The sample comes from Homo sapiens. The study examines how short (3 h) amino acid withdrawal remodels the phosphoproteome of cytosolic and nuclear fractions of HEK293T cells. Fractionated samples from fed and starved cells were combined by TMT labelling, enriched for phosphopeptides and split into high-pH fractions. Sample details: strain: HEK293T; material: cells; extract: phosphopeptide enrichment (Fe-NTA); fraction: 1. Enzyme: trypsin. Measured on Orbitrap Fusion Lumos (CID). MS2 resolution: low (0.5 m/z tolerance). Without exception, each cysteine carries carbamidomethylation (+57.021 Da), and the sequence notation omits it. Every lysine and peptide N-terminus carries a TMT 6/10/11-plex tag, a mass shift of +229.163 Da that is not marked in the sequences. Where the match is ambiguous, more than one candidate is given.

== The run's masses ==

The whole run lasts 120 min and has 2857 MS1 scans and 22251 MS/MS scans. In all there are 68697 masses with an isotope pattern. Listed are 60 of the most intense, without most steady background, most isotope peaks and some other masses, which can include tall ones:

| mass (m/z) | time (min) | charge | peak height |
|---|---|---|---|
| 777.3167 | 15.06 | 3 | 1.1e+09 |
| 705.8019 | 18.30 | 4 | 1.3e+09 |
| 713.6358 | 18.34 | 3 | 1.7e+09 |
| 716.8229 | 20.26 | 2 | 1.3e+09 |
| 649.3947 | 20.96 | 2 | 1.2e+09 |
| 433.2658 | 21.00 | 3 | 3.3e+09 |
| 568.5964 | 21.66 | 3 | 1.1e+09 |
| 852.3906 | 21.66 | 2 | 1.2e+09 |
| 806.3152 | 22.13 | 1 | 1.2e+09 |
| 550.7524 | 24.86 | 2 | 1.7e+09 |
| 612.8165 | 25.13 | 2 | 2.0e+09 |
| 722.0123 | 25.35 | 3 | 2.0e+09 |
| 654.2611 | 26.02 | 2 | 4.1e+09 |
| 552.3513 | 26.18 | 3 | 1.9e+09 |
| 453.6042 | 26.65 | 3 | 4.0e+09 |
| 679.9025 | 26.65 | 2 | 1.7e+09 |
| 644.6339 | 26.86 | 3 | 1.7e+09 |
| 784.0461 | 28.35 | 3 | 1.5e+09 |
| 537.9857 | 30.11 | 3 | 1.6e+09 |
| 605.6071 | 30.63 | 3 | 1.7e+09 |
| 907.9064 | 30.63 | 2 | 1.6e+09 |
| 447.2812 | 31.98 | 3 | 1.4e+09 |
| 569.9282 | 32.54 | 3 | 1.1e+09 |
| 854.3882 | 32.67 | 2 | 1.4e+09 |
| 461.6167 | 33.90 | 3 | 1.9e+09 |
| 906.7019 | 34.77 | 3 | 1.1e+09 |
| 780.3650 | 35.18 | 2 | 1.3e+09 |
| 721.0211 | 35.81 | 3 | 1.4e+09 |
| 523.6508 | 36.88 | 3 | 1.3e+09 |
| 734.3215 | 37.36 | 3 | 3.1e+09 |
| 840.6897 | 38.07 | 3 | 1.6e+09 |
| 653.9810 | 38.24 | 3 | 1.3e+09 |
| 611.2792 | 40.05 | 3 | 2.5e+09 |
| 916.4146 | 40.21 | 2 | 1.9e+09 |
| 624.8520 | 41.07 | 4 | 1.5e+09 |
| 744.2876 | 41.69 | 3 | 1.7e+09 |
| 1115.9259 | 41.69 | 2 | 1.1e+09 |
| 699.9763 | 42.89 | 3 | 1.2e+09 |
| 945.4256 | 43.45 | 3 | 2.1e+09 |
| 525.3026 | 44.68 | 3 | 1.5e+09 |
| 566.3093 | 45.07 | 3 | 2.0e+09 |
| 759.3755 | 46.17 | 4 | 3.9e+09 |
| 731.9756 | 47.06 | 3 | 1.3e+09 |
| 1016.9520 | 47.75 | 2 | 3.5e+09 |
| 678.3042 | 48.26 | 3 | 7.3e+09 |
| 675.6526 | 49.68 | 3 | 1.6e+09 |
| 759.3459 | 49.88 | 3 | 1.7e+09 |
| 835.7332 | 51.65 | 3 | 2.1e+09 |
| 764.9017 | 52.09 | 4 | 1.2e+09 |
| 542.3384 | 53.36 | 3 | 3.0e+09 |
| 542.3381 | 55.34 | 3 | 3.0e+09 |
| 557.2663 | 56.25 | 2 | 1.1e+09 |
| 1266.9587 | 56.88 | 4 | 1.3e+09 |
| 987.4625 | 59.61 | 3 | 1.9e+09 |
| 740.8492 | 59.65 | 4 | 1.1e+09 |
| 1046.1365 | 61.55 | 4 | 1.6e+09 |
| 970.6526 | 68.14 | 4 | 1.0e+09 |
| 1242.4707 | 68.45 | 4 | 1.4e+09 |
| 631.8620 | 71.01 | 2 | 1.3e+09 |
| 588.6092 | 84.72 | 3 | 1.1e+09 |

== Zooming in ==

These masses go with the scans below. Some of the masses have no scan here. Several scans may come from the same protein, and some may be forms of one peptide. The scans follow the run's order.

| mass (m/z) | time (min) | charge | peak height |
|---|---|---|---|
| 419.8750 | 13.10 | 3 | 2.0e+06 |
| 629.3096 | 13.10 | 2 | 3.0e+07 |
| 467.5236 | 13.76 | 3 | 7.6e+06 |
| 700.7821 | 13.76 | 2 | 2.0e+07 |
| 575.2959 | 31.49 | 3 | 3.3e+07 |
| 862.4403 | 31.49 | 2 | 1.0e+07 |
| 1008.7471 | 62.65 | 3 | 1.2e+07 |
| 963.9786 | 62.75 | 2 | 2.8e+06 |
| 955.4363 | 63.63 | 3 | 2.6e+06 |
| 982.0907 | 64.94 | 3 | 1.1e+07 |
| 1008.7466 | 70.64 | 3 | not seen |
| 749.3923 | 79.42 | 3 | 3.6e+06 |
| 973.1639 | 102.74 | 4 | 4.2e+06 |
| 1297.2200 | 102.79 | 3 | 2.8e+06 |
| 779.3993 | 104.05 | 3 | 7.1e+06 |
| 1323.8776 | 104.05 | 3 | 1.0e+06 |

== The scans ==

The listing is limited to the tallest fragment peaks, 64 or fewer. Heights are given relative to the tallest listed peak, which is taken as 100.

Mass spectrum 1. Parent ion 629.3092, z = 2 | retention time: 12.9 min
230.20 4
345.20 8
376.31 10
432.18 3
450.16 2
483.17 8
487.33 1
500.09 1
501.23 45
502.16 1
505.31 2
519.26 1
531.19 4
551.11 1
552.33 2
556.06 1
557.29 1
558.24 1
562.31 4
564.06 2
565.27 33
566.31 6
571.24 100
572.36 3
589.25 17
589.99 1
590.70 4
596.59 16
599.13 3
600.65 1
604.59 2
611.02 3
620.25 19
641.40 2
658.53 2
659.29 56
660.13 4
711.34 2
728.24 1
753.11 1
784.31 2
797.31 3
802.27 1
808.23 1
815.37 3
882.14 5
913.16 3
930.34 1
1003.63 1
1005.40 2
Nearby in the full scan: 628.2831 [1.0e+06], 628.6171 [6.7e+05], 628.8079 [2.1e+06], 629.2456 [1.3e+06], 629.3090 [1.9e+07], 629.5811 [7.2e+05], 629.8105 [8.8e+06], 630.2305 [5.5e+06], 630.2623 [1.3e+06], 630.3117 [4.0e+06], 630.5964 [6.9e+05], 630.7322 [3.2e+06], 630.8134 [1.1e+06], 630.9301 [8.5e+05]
Possible peptides:
  DSS(ph)PGEK (prob. 98%)
Ions assigned:
230.20 4 n/a
345.20 8 b1
376.31 10 y1
432.18 3 b2
450.16 2 n/a
483.17 8 n/a
487.33 1 n/a
500.09 1 n/a
501.23 45 b3-H3PO4
502.16 1 b3-H3PO4+i
505.31 2 y2
519.26 1 n/a
531.19 4 n/a
551.11 1 n/a
552.33 2 n/a
556.06 1 n/a
557.29 1 n/a
558.24 1 n/a
562.31 4 y3
564.06 2 n/a
565.27 33 n/a
566.31 6 n/a
571.24 100 a3
572.36 3 n/a
589.25 17 n/a
589.99 1 n/a
590.70 4 n/a
596.59 16 n/a
599.13 3 b3
600.65 1 n/a
604.59 2 n/a
611.02 3 n/a
620.25 19 parent-H2O^2
641.40 2 n/a
658.53 2 n/a
659.29 56 y4
660.13 4 y4+i
711.34 2 n/a
728.24 1 n/a
753.11 1 n/a
784.31 2 b6-H3PO4
797.31 3 n/a
802.27 1 n/a
808.23 1 n/a
815.37 3 y6-H3PO4
882.14 5 b6
913.16 3 y6
930.34 1 n/a
1003.63 1 n/a
1005.40 2 n/a

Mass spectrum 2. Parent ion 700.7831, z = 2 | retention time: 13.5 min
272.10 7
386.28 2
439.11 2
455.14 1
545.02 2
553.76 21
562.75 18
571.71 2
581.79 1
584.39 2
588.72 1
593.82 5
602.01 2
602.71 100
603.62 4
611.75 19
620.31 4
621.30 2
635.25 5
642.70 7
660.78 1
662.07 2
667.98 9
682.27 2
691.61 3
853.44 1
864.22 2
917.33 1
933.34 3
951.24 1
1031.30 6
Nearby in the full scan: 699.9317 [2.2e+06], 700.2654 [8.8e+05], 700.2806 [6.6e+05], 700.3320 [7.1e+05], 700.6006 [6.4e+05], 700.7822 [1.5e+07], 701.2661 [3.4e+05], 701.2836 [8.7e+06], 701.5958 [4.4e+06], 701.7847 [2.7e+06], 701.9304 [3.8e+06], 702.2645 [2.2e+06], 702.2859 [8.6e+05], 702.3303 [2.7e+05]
Possible peptides:
  RS(ph)ES(ph)LS(ph)PR (prob. 98%)
Ions assigned:
272.10 7 y2
386.28 2 b1
439.11 2 y3
455.14 1 n/a
545.02 2 n/a
553.76 21 n/a
562.75 18 n/a
571.71 2 n/a
581.79 1 n/a
584.39 2 b3-H3PO4
588.72 1 n/a
593.82 5 n/a
602.01 2 n/a
602.71 100 n/a
603.62 4 n/a
611.75 19 n/a
620.31 4 n/a
621.30 2 y5-H3PO4
635.25 5 n/a
642.70 7 n/a
660.78 1 n/a
662.07 2 n/a
667.98 9 n/a
682.27 2 b3
691.61 3 parent-H2O^2
853.44 1 n/a
864.22 2 n/a
917.33 1 y7-H3PO4
933.34 3 n/a
951.24 1 n/a
1031.30 6 b6-H3PO4

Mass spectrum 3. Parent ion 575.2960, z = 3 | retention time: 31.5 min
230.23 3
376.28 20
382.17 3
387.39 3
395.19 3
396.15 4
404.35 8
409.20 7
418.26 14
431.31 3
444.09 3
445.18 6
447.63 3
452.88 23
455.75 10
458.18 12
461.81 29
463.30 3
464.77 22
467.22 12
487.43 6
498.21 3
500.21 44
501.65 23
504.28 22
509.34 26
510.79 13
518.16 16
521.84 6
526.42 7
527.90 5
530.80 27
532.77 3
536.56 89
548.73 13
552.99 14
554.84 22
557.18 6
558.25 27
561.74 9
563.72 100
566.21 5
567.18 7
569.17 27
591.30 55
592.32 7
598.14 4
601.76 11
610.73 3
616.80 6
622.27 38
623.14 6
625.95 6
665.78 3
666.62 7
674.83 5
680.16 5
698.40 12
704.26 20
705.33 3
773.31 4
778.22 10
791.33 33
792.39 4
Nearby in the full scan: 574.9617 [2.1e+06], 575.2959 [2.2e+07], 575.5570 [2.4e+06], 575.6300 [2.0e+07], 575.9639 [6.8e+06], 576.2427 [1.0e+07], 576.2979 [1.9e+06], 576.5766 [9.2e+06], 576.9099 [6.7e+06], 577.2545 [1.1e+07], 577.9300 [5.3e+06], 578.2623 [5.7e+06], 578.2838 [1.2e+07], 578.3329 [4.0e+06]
Possible peptides:
  GSGS(ph)PTHSLSQK (prob. 98%)
Ions assigned:
230.23 3 n/a
376.28 20 y1
382.17 3 n/a
387.39 3 n/a
395.19 3 n/a
396.15 4 n/a
404.35 8 n/a
409.20 7 n/a
418.26 14 b7-H3PO4^2
431.31 3 b3
444.09 3 n/a
445.18 6 n/a
447.63 3 n/a
452.88 23 n/a
455.75 10 n/a
458.18 12 b7-H2O^2
461.81 29 b8-H3PO4^2
463.30 3 n/a
464.77 22 y6^2
467.22 12 b7^2
487.43 6 n/a
498.21 3 n/a
500.21 44 b4-H3PO4
501.65 23 b8-H2O^2
504.28 22 y2
509.34 26 n/a
510.79 13 b8^2
518.16 16 b9-H3PO4^2
521.84 6 n/a
526.42 7 n/a
527.90 5 n/a
530.80 27 n/a
532.77 3 n/a
536.56 89 n/a
548.73 13 n/a
552.99 14 n/a
554.84 22 n/a
557.18 6 n/a
558.25 27 b9-H2O^2
561.74 9 b10-H3PO4^2
563.72 100 y8^2
566.21 5 n/a
567.18 7 b9^2
569.17 27 n/a
591.30 55 y3
592.32 7 y3+i
598.14 4 b4
601.76 11 b10-H2O^2
610.73 3 b10^2
616.80 6 n/a
622.27 38 n/a
623.14 6 n/a
625.95 6 b11-H3PO4^2
665.78 3 n/a
666.62 7 n/a
674.83 5 b11^2
680.16 5 n/a
698.40 12 b6-H3PO4
704.26 20 y4
705.33 3 y4+i
773.31 4 n/a
778.22 10 n/a
791.33 33 y5
792.39 4 y5+i

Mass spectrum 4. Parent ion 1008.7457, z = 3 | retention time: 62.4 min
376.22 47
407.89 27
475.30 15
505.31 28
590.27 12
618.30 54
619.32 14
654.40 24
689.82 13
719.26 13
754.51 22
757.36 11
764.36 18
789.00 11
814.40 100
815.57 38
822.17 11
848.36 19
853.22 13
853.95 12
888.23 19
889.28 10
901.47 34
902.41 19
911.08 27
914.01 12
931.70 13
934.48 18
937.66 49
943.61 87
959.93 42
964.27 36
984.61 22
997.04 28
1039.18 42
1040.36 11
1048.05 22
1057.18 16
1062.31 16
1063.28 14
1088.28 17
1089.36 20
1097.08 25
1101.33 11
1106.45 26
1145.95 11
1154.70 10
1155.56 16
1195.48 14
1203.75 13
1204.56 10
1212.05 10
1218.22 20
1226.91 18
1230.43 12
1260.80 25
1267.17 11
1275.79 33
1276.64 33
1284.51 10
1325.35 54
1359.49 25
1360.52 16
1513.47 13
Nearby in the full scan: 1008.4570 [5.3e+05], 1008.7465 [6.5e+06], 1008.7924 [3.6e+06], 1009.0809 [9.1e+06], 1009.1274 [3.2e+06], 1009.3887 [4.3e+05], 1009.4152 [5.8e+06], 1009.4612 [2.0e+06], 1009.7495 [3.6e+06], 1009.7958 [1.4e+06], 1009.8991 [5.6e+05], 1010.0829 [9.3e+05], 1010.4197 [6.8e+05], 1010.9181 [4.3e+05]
Possible peptides:
  SSSNDS(ph)VDEET(ph)AESDT(ph)SPVLEK (prob. 10%)
  SSSNDS(ph)VDEET(ph)AES(ph)DTSPVLEK (prob. 10%)
  SS(ph)SNDSVDEET(ph)AESDT(ph)SPVLEK (prob. 10%)
  S(ph)SSNDSVDEET(ph)AESDT(ph)SPVLEK (prob. 10%)
The fragments leave the site open.
Ions assigned (best match):
376.22 47 y1
407.89 27 y5^2
475.30 15 n/a
505.31 28 y2
590.27 12 n/a
618.30 54 y3
619.32 14 y3+i
654.40 24 n/a
689.82 13 n/a
719.26 13 n/a
754.51 22 n/a
757.36 11 b12-H3PO4^2
764.36 18 n/a
789.00 11 n/a
814.40 100 y5
815.57 38 y5+i
822.17 11 n/a
848.36 19 n/a
853.22 13 n/a
853.95 12 n/a
888.23 19 n/a
889.28 10 n/a
901.47 34 y6
902.41 19 y6+i
911.08 27 n/a
914.01 12 n/a
931.70 13 n/a
934.48 18 n/a
937.66 49 n/a
943.61 87 n/a
959.93 42 n/a
964.27 36 n/a
984.61 22 y7-H3PO4
997.04 28 n/a
1039.18 42 n/a
1040.36 11 n/a
1048.05 22 n/a
1057.18 16 n/a
1062.31 16 b16^2
1063.28 14 n/a
1088.28 17 n/a
1089.36 20 n/a
1097.08 25 n/a
1101.33 11 b8
1106.45 26 n/a
1145.95 11 n/a
1154.70 10 n/a
1155.56 16 n/a
1195.48 14 n/a
1203.75 13 b19^2
1204.56 10 n/a
1212.05 10 n/a
1218.22 20 n/a
1226.91 18 n/a
1230.43 12 b9
1260.80 25 n/a
1267.17 11 n/a
1275.79 33 b21-H3PO4^2
1276.64 33 n/a
1284.51 10 y9
1325.35 54 b21^2
1359.49 25 b10
1360.52 16 b10+i
1513.47 13 n/a

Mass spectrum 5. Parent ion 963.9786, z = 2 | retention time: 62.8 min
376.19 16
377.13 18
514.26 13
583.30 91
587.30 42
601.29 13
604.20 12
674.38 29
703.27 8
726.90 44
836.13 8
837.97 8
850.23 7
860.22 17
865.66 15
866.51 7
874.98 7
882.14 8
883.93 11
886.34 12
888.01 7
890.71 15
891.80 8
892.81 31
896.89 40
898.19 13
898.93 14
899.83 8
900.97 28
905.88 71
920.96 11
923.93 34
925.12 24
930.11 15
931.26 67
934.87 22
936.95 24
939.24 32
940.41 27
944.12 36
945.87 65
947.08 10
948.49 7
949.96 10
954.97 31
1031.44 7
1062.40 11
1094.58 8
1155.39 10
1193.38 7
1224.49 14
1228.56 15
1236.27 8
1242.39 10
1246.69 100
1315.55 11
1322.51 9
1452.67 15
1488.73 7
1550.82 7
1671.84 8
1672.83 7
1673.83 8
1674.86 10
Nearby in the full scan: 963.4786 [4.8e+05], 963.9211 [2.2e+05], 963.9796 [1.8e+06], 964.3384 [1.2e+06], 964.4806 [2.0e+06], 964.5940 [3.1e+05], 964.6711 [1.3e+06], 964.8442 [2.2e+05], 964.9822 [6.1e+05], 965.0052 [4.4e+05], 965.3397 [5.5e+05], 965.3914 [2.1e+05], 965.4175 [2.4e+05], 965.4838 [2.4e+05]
Possible peptides:
  FHS(ph)PSTTWSPNK (prob. 70%)
  FHSPS(ph)TTWSPNK (prob. 20%)
  FHSPSTT(ph)WSPNK (prob. 5%)
The fragments leave the site open.
Ions assigned (best match):
376.19 16 y1
377.13 18 b1
514.26 13 b2
583.30 91 b3-H3PO4
587.30 42 y3
601.29 13 n/a
604.20 12 n/a
674.38 29 y4
703.27 8 n/a
726.90 44 y11-H3PO4^2
836.13 8 n/a
837.97 8 n/a
850.23 7 n/a
860.22 17 n/a
865.66 15 n/a
866.51 7 n/a
874.98 7 n/a
882.14 8 n/a
883.93 11 n/a
886.34 12 n/a
888.01 7 n/a
890.71 15 n/a
891.80 8 n/a
892.81 31 n/a
896.89 40 n/a
898.19 13 n/a
898.93 14 n/a
899.83 8 n/a
900.97 28 n/a
905.88 71 n/a
920.96 11 n/a
923.93 34 n/a
925.12 24 n/a
930.11 15 n/a
931.26 67 n/a
934.87 22 n/a
936.95 24 n/a
939.24 32 n/a
940.41 27 n/a
944.12 36 n/a
945.87 65 n/a
947.08 10 n/a
948.49 7 b6-H2O
949.96 10 n/a
954.97 31 parent-H2O^2
1031.44 7 n/a
1062.40 11 y7
1094.58 8 n/a
1155.39 10 b8-H3PO4
1193.38 7 n/a
1224.49 14 n/a
1228.56 15 y9-H2O
1236.27 8 n/a
1242.39 10 b9-H3PO4
1246.69 100 y9
1315.55 11 y10-H3PO4
1322.51 9 b9-H2O
1452.67 15 y11-H3PO4
1488.73 7 n/a
1550.82 7 y11
1671.84 8 n/a
1672.83 7 n/a
1673.83 8 n/a
1674.86 10 n/a

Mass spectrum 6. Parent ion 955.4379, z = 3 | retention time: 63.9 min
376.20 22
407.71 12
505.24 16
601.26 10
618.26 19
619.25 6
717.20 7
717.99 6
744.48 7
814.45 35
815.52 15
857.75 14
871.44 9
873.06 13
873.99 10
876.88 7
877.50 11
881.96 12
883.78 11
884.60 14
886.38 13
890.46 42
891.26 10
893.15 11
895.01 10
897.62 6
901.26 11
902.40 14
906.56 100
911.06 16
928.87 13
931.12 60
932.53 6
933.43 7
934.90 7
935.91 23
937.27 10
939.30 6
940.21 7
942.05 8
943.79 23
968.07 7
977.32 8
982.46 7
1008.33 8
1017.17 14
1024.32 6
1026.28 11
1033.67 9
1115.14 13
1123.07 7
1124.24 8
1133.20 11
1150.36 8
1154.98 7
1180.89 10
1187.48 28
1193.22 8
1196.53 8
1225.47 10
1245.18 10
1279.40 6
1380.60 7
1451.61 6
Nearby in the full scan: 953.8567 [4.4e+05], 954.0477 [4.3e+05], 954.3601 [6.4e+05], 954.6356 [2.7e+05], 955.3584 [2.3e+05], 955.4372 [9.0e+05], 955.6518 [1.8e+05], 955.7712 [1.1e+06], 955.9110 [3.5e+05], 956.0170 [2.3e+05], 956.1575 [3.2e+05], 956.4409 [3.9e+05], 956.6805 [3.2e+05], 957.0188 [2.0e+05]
Possible peptides:
  SSSNDSVDEETAES(ph)DTSPVLEK (prob. 85%)
  SSSNDSVDEETAESDT(ph)SPVLEK (prob. 5%)
  SSSNDSVDEETAESDTS(ph)PVLEK (prob. 5%)
The fragments leave the site open.
Ions assigned (best match):
376.20 22 y1
407.71 12 y5^2
505.24 16 y2
601.26 10 y3-NH3
618.26 19 y3
619.25 6 y3+i
717.20 7 b12-H2O^2
717.99 6 n/a
744.48 7 y12-H3PO4^2
814.45 35 y5
815.52 15 y5+i
857.75 14 y13^2
871.44 9 n/a
873.06 13 n/a
873.99 10 n/a
876.88 7 n/a
877.50 11 n/a
881.96 12 n/a
883.78 11 n/a
884.60 14 n/a
886.38 13 n/a
890.46 42 n/a
891.26 10 n/a
893.15 11 n/a
895.01 10 n/a
897.62 6 n/a
901.26 11 n/a
902.40 14 n/a
906.56 100 b7
911.06 16 n/a
928.87 13 n/a
931.12 60 y15-H3PO4^2
932.53 6 n/a
933.43 7 b16-H3PO4^2
934.90 7 n/a
935.91 23 n/a
937.27 10 n/a
939.30 6 n/a
940.21 7 n/a
942.05 8 n/a
943.79 23 n/a
968.07 7 n/a
977.32 8 b17-H3PO4^2
982.46 7 b16^2
1008.33 8 n/a
1017.17 14 n/a
1024.32 6 n/a
1026.28 11 b17^2
1033.67 9 n/a
1115.14 13 n/a
1123.07 7 n/a
1124.24 8 n/a
1133.20 11 n/a
1150.36 8 b9
1154.98 7 n/a
1180.89 10 b20^2
1187.48 28 y19^2
1193.22 8 n/a
1196.53 8 n/a
1225.47 10 y21-H3PO4^2
1245.18 10 b21^2
1279.40 6 b10
1380.60 7 b11
1451.61 6 b12

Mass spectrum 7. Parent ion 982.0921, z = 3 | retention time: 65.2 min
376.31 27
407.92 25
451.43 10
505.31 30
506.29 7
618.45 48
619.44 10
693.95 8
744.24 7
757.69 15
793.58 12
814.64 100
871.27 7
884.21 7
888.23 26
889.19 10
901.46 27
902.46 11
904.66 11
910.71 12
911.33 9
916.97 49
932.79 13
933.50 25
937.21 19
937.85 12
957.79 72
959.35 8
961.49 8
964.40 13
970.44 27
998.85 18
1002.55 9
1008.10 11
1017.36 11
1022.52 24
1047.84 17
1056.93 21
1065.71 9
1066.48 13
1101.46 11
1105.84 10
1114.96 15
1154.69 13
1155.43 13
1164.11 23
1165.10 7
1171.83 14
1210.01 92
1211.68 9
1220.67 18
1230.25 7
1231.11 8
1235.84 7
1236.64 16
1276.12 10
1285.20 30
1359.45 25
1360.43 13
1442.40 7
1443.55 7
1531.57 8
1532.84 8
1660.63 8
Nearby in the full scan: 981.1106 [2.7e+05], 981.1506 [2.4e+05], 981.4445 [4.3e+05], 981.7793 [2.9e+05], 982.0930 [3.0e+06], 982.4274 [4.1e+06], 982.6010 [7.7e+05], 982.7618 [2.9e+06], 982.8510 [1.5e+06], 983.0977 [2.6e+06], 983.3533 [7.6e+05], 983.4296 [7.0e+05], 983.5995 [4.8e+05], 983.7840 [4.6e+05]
Possible peptides:
  SSSNDS(ph)VDEETAES(ph)DTSPVLEK (prob. 30%)
  SS(ph)SNDSVDEETAES(ph)DTSPVLEK (prob. 30%)
  SSS(ph)NDSVDEETAES(ph)DTSPVLEK (prob. 25%)
  S(ph)SSNDSVDEETAES(ph)DTSPVLEK (prob. 10%)
The fragments leave the site open.
Ions assigned (best match):
376.31 27 y1
407.92 25 y5^2
451.43 10 y6^2
505.31 30 y2
506.29 7 y2+i
618.45 48 y3
619.44 10 y3+i
693.95 8 y11-H3PO4^2
744.24 7 y12-H3PO4^2
757.69 15 n/a
793.58 12 y12^2
814.64 100 y5
871.27 7 n/a
884.21 7 n/a
888.23 26 n/a
889.19 10 n/a
901.46 27 y6
902.46 11 y6+i
904.66 11 n/a
910.71 12 n/a
911.33 9 n/a
916.97 49 n/a
932.79 13 n/a
933.50 25 n/a
937.21 19 n/a
937.85 12 n/a
957.79 72 n/a
959.35 8 n/a
961.49 8 n/a
964.40 13 n/a
970.44 27 n/a
998.85 18 n/a
1002.55 9 y7
1008.10 11 n/a
1017.36 11 b17-H3PO4^2
1022.52 24 b16^2
1047.84 17 n/a
1056.93 21 b17-H2O^2
1065.71 9 b18-H3PO4^2 or b17^2
1066.48 13 n/a
1101.46 11 b8
1105.84 10 n/a
1114.96 15 n/a
1154.69 13 n/a
1155.43 13 n/a
1164.11 23 b19^2
1165.10 7 n/a
1171.83 14 b20-H3PO4^2
1210.01 92 n/a
1211.68 9 b20-H2O^2
1220.67 18 b20^2
1230.25 7 b9
1231.11 8 n/a
1235.84 7 b21-H3PO4^2
1236.64 16 n/a
1276.12 10 b21-H2O^2
1285.20 30 b21^2
1359.45 25 b10
1360.43 13 b10+i
1442.40 7 n/a
1443.55 7 n/a
1531.57 8 b12
1532.84 8 n/a
1660.63 8 b13

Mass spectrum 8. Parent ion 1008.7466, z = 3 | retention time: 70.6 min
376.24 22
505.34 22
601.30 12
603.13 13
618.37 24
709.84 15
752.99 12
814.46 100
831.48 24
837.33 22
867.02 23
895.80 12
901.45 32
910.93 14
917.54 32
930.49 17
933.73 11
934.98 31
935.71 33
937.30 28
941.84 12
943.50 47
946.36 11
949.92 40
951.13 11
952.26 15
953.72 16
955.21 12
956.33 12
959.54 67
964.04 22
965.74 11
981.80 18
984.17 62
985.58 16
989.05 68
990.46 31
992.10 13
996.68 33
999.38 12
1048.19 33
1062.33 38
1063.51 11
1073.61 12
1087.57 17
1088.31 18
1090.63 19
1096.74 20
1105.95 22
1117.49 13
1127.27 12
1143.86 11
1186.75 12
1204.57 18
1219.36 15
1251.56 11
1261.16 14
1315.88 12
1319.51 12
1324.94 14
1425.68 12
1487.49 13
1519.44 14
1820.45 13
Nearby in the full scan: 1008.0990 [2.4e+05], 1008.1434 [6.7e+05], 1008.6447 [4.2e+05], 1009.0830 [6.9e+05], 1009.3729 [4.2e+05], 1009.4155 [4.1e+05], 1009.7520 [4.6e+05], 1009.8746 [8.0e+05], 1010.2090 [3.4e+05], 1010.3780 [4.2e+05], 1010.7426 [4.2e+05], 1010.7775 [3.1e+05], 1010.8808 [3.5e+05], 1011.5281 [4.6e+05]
Possible peptides:
  SS(ph)S(ph)NDS(ph)VDEETAESDTSPVLEK (prob. 35%)
  S(ph)S(ph)SNDS(ph)VDEETAESDTSPVLEK (prob. 15%)
  S(ph)SS(ph)NDS(ph)VDEETAESDTSPVLEK (prob. 15%)
  S(ph)S(ph)S(ph)NDSVDEETAESDTSPVLEK (prob. 15%)
The fragments leave the site open.
Ions assigned (best match):
376.24 22 y1
505.34 22 y2
601.30 12 y3-NH3
603.13 13 n/a
618.37 24 y3
709.84 15 n/a
752.99 12 n/a
814.46 100 y5
831.48 24 n/a
837.33 22 b12-H2O^2
867.02 23 n/a
895.80 12 n/a
901.45 32 y6
910.93 14 b13^2
917.54 32 n/a
930.49 17 n/a
933.73 11 n/a
934.98 31 n/a
935.71 33 n/a
937.30 28 n/a
941.84 12 n/a
943.50 47 n/a
946.36 11 n/a
949.92 40 n/a
951.13 11 n/a
952.26 15 n/a
953.72 16 n/a
955.21 12 n/a
956.33 12 n/a
959.54 67 n/a
964.04 22 n/a
965.74 11 n/a
981.80 18 n/a
984.17 62 n/a
985.58 16 y7-NH3
989.05 68 n/a
990.46 31 n/a
992.10 13 n/a
996.68 33 n/a
999.38 12 n/a
1048.19 33 n/a
1062.33 38 b16^2
1063.51 11 n/a
1073.61 12 n/a
1087.57 17 n/a
1088.31 18 n/a
1090.63 19 n/a
1096.74 20 n/a
1105.95 22 b17^2
1117.49 13 y8
1127.27 12 n/a
1143.86 11 n/a
1186.75 12 n/a
1204.57 18 y9
1219.36 15 n/a
1251.56 11 b20-H2O^2
1261.16 14 n/a
1315.88 12 n/a
1319.51 12 n/a
1324.94 14 b21^2
1425.68 12 n/a
1487.49 13 n/a
1519.44 14 b10
1820.45 13 b13

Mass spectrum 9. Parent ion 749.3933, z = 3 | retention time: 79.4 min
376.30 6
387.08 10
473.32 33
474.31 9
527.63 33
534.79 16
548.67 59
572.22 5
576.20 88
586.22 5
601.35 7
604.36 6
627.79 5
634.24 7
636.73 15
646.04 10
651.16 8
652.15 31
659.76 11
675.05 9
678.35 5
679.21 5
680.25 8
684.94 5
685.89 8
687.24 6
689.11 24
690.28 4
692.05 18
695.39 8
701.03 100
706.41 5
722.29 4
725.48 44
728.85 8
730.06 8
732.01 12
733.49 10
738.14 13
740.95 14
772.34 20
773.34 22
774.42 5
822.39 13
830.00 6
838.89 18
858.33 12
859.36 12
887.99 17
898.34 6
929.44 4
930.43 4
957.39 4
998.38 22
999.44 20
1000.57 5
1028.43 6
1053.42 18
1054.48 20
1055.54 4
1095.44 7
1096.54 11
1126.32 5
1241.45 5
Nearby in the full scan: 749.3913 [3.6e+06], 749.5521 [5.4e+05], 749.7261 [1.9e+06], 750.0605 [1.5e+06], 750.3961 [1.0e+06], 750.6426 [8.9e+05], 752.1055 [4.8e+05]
Possible peptides:
  ALSGGGSVAS(ph)PPPSPAMPK (prob. 85%)
  ALS(ph)GGGSVASPPPSPAMPK (prob. 5%)
The fragments leave the site open.
Ions assigned (best match):
376.30 6 y1
387.08 10 n/a
473.32 33 y2
474.31 9 y2+i
527.63 33 y8^2
534.79 16 n/a
548.67 59 b10^2
572.22 5 n/a
576.20 88 y9^2
586.22 5 y3-H2O
601.35 7 n/a
604.36 6 y3
627.79 5 n/a
634.24 7 n/a
636.73 15 b12-H2O^2
646.04 10 b12^2 or y11-H3PO4^2
651.16 8 n/a
652.15 31 n/a
659.76 11 y10^2
675.05 9 n/a
678.35 5 n/a
679.21 5 n/a
680.25 8 n/a
684.94 5 n/a
685.89 8 n/a
687.24 6 n/a
689.11 24 b14-H3PO4^2
690.28 4 n/a
692.05 18 n/a
695.39 8 n/a
701.03 100 n/a
706.41 5 n/a
722.29 4 n/a
725.48 44 n/a
728.85 8 b14-H2O^2
730.06 8 n/a
732.01 12 n/a
733.49 10 n/a
738.14 13 n/a
740.95 14 n/a
772.34 20 y5
773.34 22 b16-H3PO4^2
774.42 5 n/a
822.39 13 b16^2
830.00 6 n/a
838.89 18 b17-H3PO4^2
858.33 12 b8
859.36 12 y6
887.99 17 n/a
898.34 6 n/a
929.44 4 b9
930.43 4 n/a
957.39 4 n/a
998.38 22 b10-H3PO4
999.44 20 n/a
1000.57 5 n/a
1028.43 6 n/a
1053.42 18 y8
1054.48 20 n/a
1055.54 4 n/a
1095.44 7 b11-H3PO4
1096.54 11 b10
1126.32 5 n/a
1241.45 5 n/a

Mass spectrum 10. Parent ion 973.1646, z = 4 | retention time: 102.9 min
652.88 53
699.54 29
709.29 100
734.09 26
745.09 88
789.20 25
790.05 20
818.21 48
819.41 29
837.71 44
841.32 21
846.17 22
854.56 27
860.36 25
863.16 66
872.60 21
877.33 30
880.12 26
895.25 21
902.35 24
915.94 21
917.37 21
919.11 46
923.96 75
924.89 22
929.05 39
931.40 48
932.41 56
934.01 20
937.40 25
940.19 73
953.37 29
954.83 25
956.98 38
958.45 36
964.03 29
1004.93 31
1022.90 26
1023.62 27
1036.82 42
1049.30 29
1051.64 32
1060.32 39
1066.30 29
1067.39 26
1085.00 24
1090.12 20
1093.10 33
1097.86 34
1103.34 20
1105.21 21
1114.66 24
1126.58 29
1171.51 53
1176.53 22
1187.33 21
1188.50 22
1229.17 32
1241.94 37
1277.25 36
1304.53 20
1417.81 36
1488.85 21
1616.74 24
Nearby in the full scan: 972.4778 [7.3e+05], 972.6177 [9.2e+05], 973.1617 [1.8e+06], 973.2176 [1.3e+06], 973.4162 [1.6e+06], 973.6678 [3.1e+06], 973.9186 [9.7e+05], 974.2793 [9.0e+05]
Possible peptides:
  TAESSLLEDEIAQGEELDS(ph)LDGGDEIENNENDE selected as M+1 (prob. 90%)
Ions assigned:
652.88 53 n/a
699.54 29 n/a
709.29 100 n/a
734.09 26 y6
745.09 88 n/a
789.20 25 n/a
790.05 20 n/a
818.21 48 b6
819.41 29 n/a
837.71 44 n/a
841.32 21 n/a
846.17 22 y7-NH3
854.56 27 n/a
860.36 25 n/a
863.16 66 y7
872.60 21 n/a
877.33 30 n/a
880.12 26 n/a
895.25 21 n/a
902.35 24 n/a
915.94 21 n/a
917.37 21 n/a
919.11 46 n/a
923.96 75 n/a
924.89 22 n/a
929.05 39 n/a
931.40 48 b7
932.41 56 n/a
934.01 20 n/a
937.40 25 n/a
940.19 73 n/a
953.37 29 n/a
954.83 25 n/a
956.98 38 n/a
958.45 36 n/a
964.03 29 n/a
1004.93 31 n/a
1022.90 26 b17^2
1023.62 27 n/a
1036.82 42 n/a
1049.30 29 n/a
1051.64 32 n/a
1060.32 39 b8
1066.30 29 n/a
1067.39 26 n/a
1085.00 24 n/a
1090.12 20 n/a
1093.10 33 n/a
1097.86 34 n/a
1103.34 20 n/a
1105.21 21 y9
1114.66 24 n/a
1126.58 29 n/a
1171.51 53 b20-H3PO4^2
1176.53 22 n/a
1187.33 21 n/a
1188.50 22 n/a
1229.17 32 b21-H3PO4^2
1241.94 37 n/a
1277.25 36 y11
1304.53 20 b10
1417.81 36 n/a
1488.85 21 n/a
1616.74 24 b13

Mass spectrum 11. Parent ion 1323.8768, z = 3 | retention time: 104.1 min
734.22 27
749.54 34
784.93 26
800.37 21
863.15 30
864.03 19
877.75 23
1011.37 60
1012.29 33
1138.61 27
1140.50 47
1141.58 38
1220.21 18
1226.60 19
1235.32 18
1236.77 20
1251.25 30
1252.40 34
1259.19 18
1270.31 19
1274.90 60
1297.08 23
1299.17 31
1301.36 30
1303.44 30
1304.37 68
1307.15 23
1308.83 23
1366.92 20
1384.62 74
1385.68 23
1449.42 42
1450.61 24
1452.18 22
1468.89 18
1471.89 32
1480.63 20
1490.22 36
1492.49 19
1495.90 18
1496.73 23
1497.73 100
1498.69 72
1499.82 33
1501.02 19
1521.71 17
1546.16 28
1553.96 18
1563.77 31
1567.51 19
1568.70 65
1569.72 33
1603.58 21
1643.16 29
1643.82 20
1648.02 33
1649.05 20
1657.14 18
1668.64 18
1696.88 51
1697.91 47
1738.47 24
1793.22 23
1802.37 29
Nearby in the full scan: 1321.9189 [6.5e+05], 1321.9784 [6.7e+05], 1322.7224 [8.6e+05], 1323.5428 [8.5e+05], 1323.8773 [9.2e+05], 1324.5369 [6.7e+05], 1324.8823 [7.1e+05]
Possible peptides:
  TAESS(ph)LLEDEIAQGEELDS(ph)LDGGDEIENNENDE selected as M+1 (prob. 40%)
  TAES(ph)SLLEDEIAQGEELDS(ph)LDGGDEIENNENDE selected as M+1 (prob. 30%)
  T(ph)AESSLLEDEIAQGEELDS(ph)LDGGDEIENNENDE selected as M+1 (prob. 15%)
The fragments leave the site open.
Ions assigned (best match):
734.22 27 y6
749.54 34 n/a
784.93 26 n/a
800.37 21 b6-H3PO4
863.15 30 y7
864.03 19 y7+i
877.75 23 n/a
1011.37 60 b7
1012.29 33 b7+i
1138.61 27 n/a
1140.50 47 b8
1141.58 38 b8+i
1220.21 18 y10
1226.60 19 n/a
1235.32 18 n/a
1236.77 20 n/a
1251.25 30 n/a
1252.40 34 n/a
1259.19 18 n/a
1270.31 19 n/a
1274.90 60 n/a
1297.08 23 n/a
1299.17 31 n/a
1301.36 30 n/a
1303.44 30 n/a
1304.37 68 n/a
1307.15 23 n/a
1308.83 23 n/a
1366.92 20 n/a
1384.62 74 b10
1385.68 23 b10+i
1449.42 42 y13
1450.61 24 y13+i
1452.18 22 n/a
1468.89 18 n/a
1471.89 32 n/a
1480.63 20 n/a
1490.22 36 n/a
1492.49 19 n/a
1495.90 18 n/a
1496.73 23 n/a
1497.73 100 b11
1498.69 72 b11+i
1499.82 33 n/a
1501.02 19 n/a
1521.71 17 n/a
1546.16 28 n/a
1553.96 18 b26^2
1563.77 31 n/a
1567.51 19 n/a
1568.70 65 b12
1569.72 33 b12+i
1603.58 21 n/a
1643.16 29 n/a
1643.82 20 n/a
1648.02 33 n/a
1649.05 20 n/a
1657.14 18 n/a
1668.64 18 n/a
1696.88 51 b13
1697.91 47 b13+i
1738.47 24 n/a
1793.22 23 n/a
1802.37 29 n/a

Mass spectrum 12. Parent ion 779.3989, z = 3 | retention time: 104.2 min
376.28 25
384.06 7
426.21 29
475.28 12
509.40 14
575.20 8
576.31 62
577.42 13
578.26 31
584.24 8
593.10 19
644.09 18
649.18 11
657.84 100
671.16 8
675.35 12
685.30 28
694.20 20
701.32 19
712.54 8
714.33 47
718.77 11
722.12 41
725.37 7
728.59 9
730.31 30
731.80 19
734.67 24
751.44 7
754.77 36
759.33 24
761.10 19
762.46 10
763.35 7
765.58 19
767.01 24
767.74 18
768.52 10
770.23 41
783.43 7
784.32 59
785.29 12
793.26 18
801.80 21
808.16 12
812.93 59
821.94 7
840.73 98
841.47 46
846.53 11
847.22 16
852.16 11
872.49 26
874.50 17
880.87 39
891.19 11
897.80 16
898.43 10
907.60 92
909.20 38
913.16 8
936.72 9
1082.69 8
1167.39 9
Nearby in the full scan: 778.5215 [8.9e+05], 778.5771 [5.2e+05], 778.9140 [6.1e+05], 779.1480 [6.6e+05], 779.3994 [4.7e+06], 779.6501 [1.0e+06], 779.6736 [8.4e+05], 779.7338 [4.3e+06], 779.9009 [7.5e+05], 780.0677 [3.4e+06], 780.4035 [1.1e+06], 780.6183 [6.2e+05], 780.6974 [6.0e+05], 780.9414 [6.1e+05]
Possible peptides:
  VGALDVPASQFLGSATS(ph)PGPR (prob. 98%)
Ions assigned:
376.28 25 n/a
384.06 7 n/a
426.21 29 y4
475.28 12 n/a
509.40 14 n/a
575.20 8 n/a
576.31 62 n/a
577.42 13 n/a
578.26 31 n/a
584.24 8 b10^2
593.10 19 y5
644.09 18 n/a
649.18 11 y12^2
657.84 100 b11^2
671.16 8 n/a
675.35 12 n/a
685.30 28 b5
694.20 20 y6
701.32 19 n/a
712.54 8 n/a
714.33 47 b12^2
718.77 11 n/a
722.12 41 n/a
725.37 7 n/a
728.59 9 n/a
730.31 30 n/a
731.80 19 n/a
734.67 24 n/a
751.44 7 n/a
754.77 36 n/a
759.33 24 n/a
761.10 19 n/a
762.46 10 n/a
763.35 7 n/a
765.58 19 n/a
767.01 24 n/a
767.74 18 n/a
768.52 10 n/a
770.23 41 n/a
783.43 7 n/a
784.32 59 b6
785.29 12 b6+i
793.26 18 n/a
801.80 21 n/a
808.16 12 n/a
812.93 59 b15-H2O^2
821.94 7 b15^2
840.73 98 n/a
841.47 46 n/a
846.53 11 n/a
847.22 16 n/a
852.16 11 y8
872.49 26 b16^2
874.50 17 n/a
880.87 39 n/a
891.19 11 n/a
897.80 16 n/a
898.43 10 n/a
907.60 92 n/a
909.20 38 y9
913.16 8 n/a
936.72 9 n/a
1082.69 8 n/a
1167.39 9 n/a

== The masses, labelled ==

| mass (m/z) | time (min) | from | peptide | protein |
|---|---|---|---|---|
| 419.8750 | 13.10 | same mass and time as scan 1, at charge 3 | DSS(ph)PGEK | SCAF11 |
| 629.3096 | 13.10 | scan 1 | DSS(ph)PGEK | SCAF11 |
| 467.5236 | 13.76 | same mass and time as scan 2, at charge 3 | RS(ph)ES(ph)LS(ph)PR | SCAF11 |
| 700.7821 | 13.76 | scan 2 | RS(ph)ES(ph)LS(ph)PR | SCAF11 |
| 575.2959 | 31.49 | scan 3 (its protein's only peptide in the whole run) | GSGS(ph)PTHSLSQK | PIMREG (rests on one peptide) |
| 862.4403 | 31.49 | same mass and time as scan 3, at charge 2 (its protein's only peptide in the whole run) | GSGS(ph)PTHSLSQK | PIMREG (rests on one peptide) |
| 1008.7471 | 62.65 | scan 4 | SSSNDS(ph)VDEET(ph)AESDT(ph)SPVLEK (only a guess) | SCAF11, if the peptide is right |
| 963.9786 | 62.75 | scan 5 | FHS(ph)PSTTWSPNK (site uncertain) | SCAF11 |
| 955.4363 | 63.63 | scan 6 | SSSNDSVDEETAES(ph)DTSPVLEK (site uncertain) | SCAF11 |
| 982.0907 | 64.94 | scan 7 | SSSNDS(ph)VDEETAES(ph)DTSPVLEK (site uncertain) | SCAF11 |
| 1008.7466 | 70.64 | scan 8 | SS(ph)S(ph)NDS(ph)VDEETAESDTSPVLEK (site uncertain) | SCAF11 |
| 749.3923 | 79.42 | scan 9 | ALSGGGSVAS(ph)PPPSPAMPK (site uncertain) | GIGYF1 |
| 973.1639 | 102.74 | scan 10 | TAESSLLEDEIAQGEELDS(ph)LDGGDEIENNENDE selected as M+1 | CHD7 |
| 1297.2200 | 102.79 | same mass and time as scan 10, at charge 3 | TAESSLLEDEIAQGEELDS(ph)LDGGDEIENNENDE selected as M+1 | CHD7 |
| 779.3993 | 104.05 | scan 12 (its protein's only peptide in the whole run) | VGALDVPASQFLGSATS(ph)PGPR | TSC2 (rests on one peptide) |
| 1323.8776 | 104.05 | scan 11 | TAESS(ph)LLEDEIAQGEELDS(ph)LDGGDEIENNENDE selected as M+1 (site uncertain) | CHD7 |

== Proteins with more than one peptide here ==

- Scans 1, 2, 5, 6, 7 and 8: 4 peptides of Protein SCAF11 (SCAF11, Q99590). These scans cover residues 400-421, 794-805, 877-884 and 900-906 of its 1463 residues. Scan 4 may belong here too.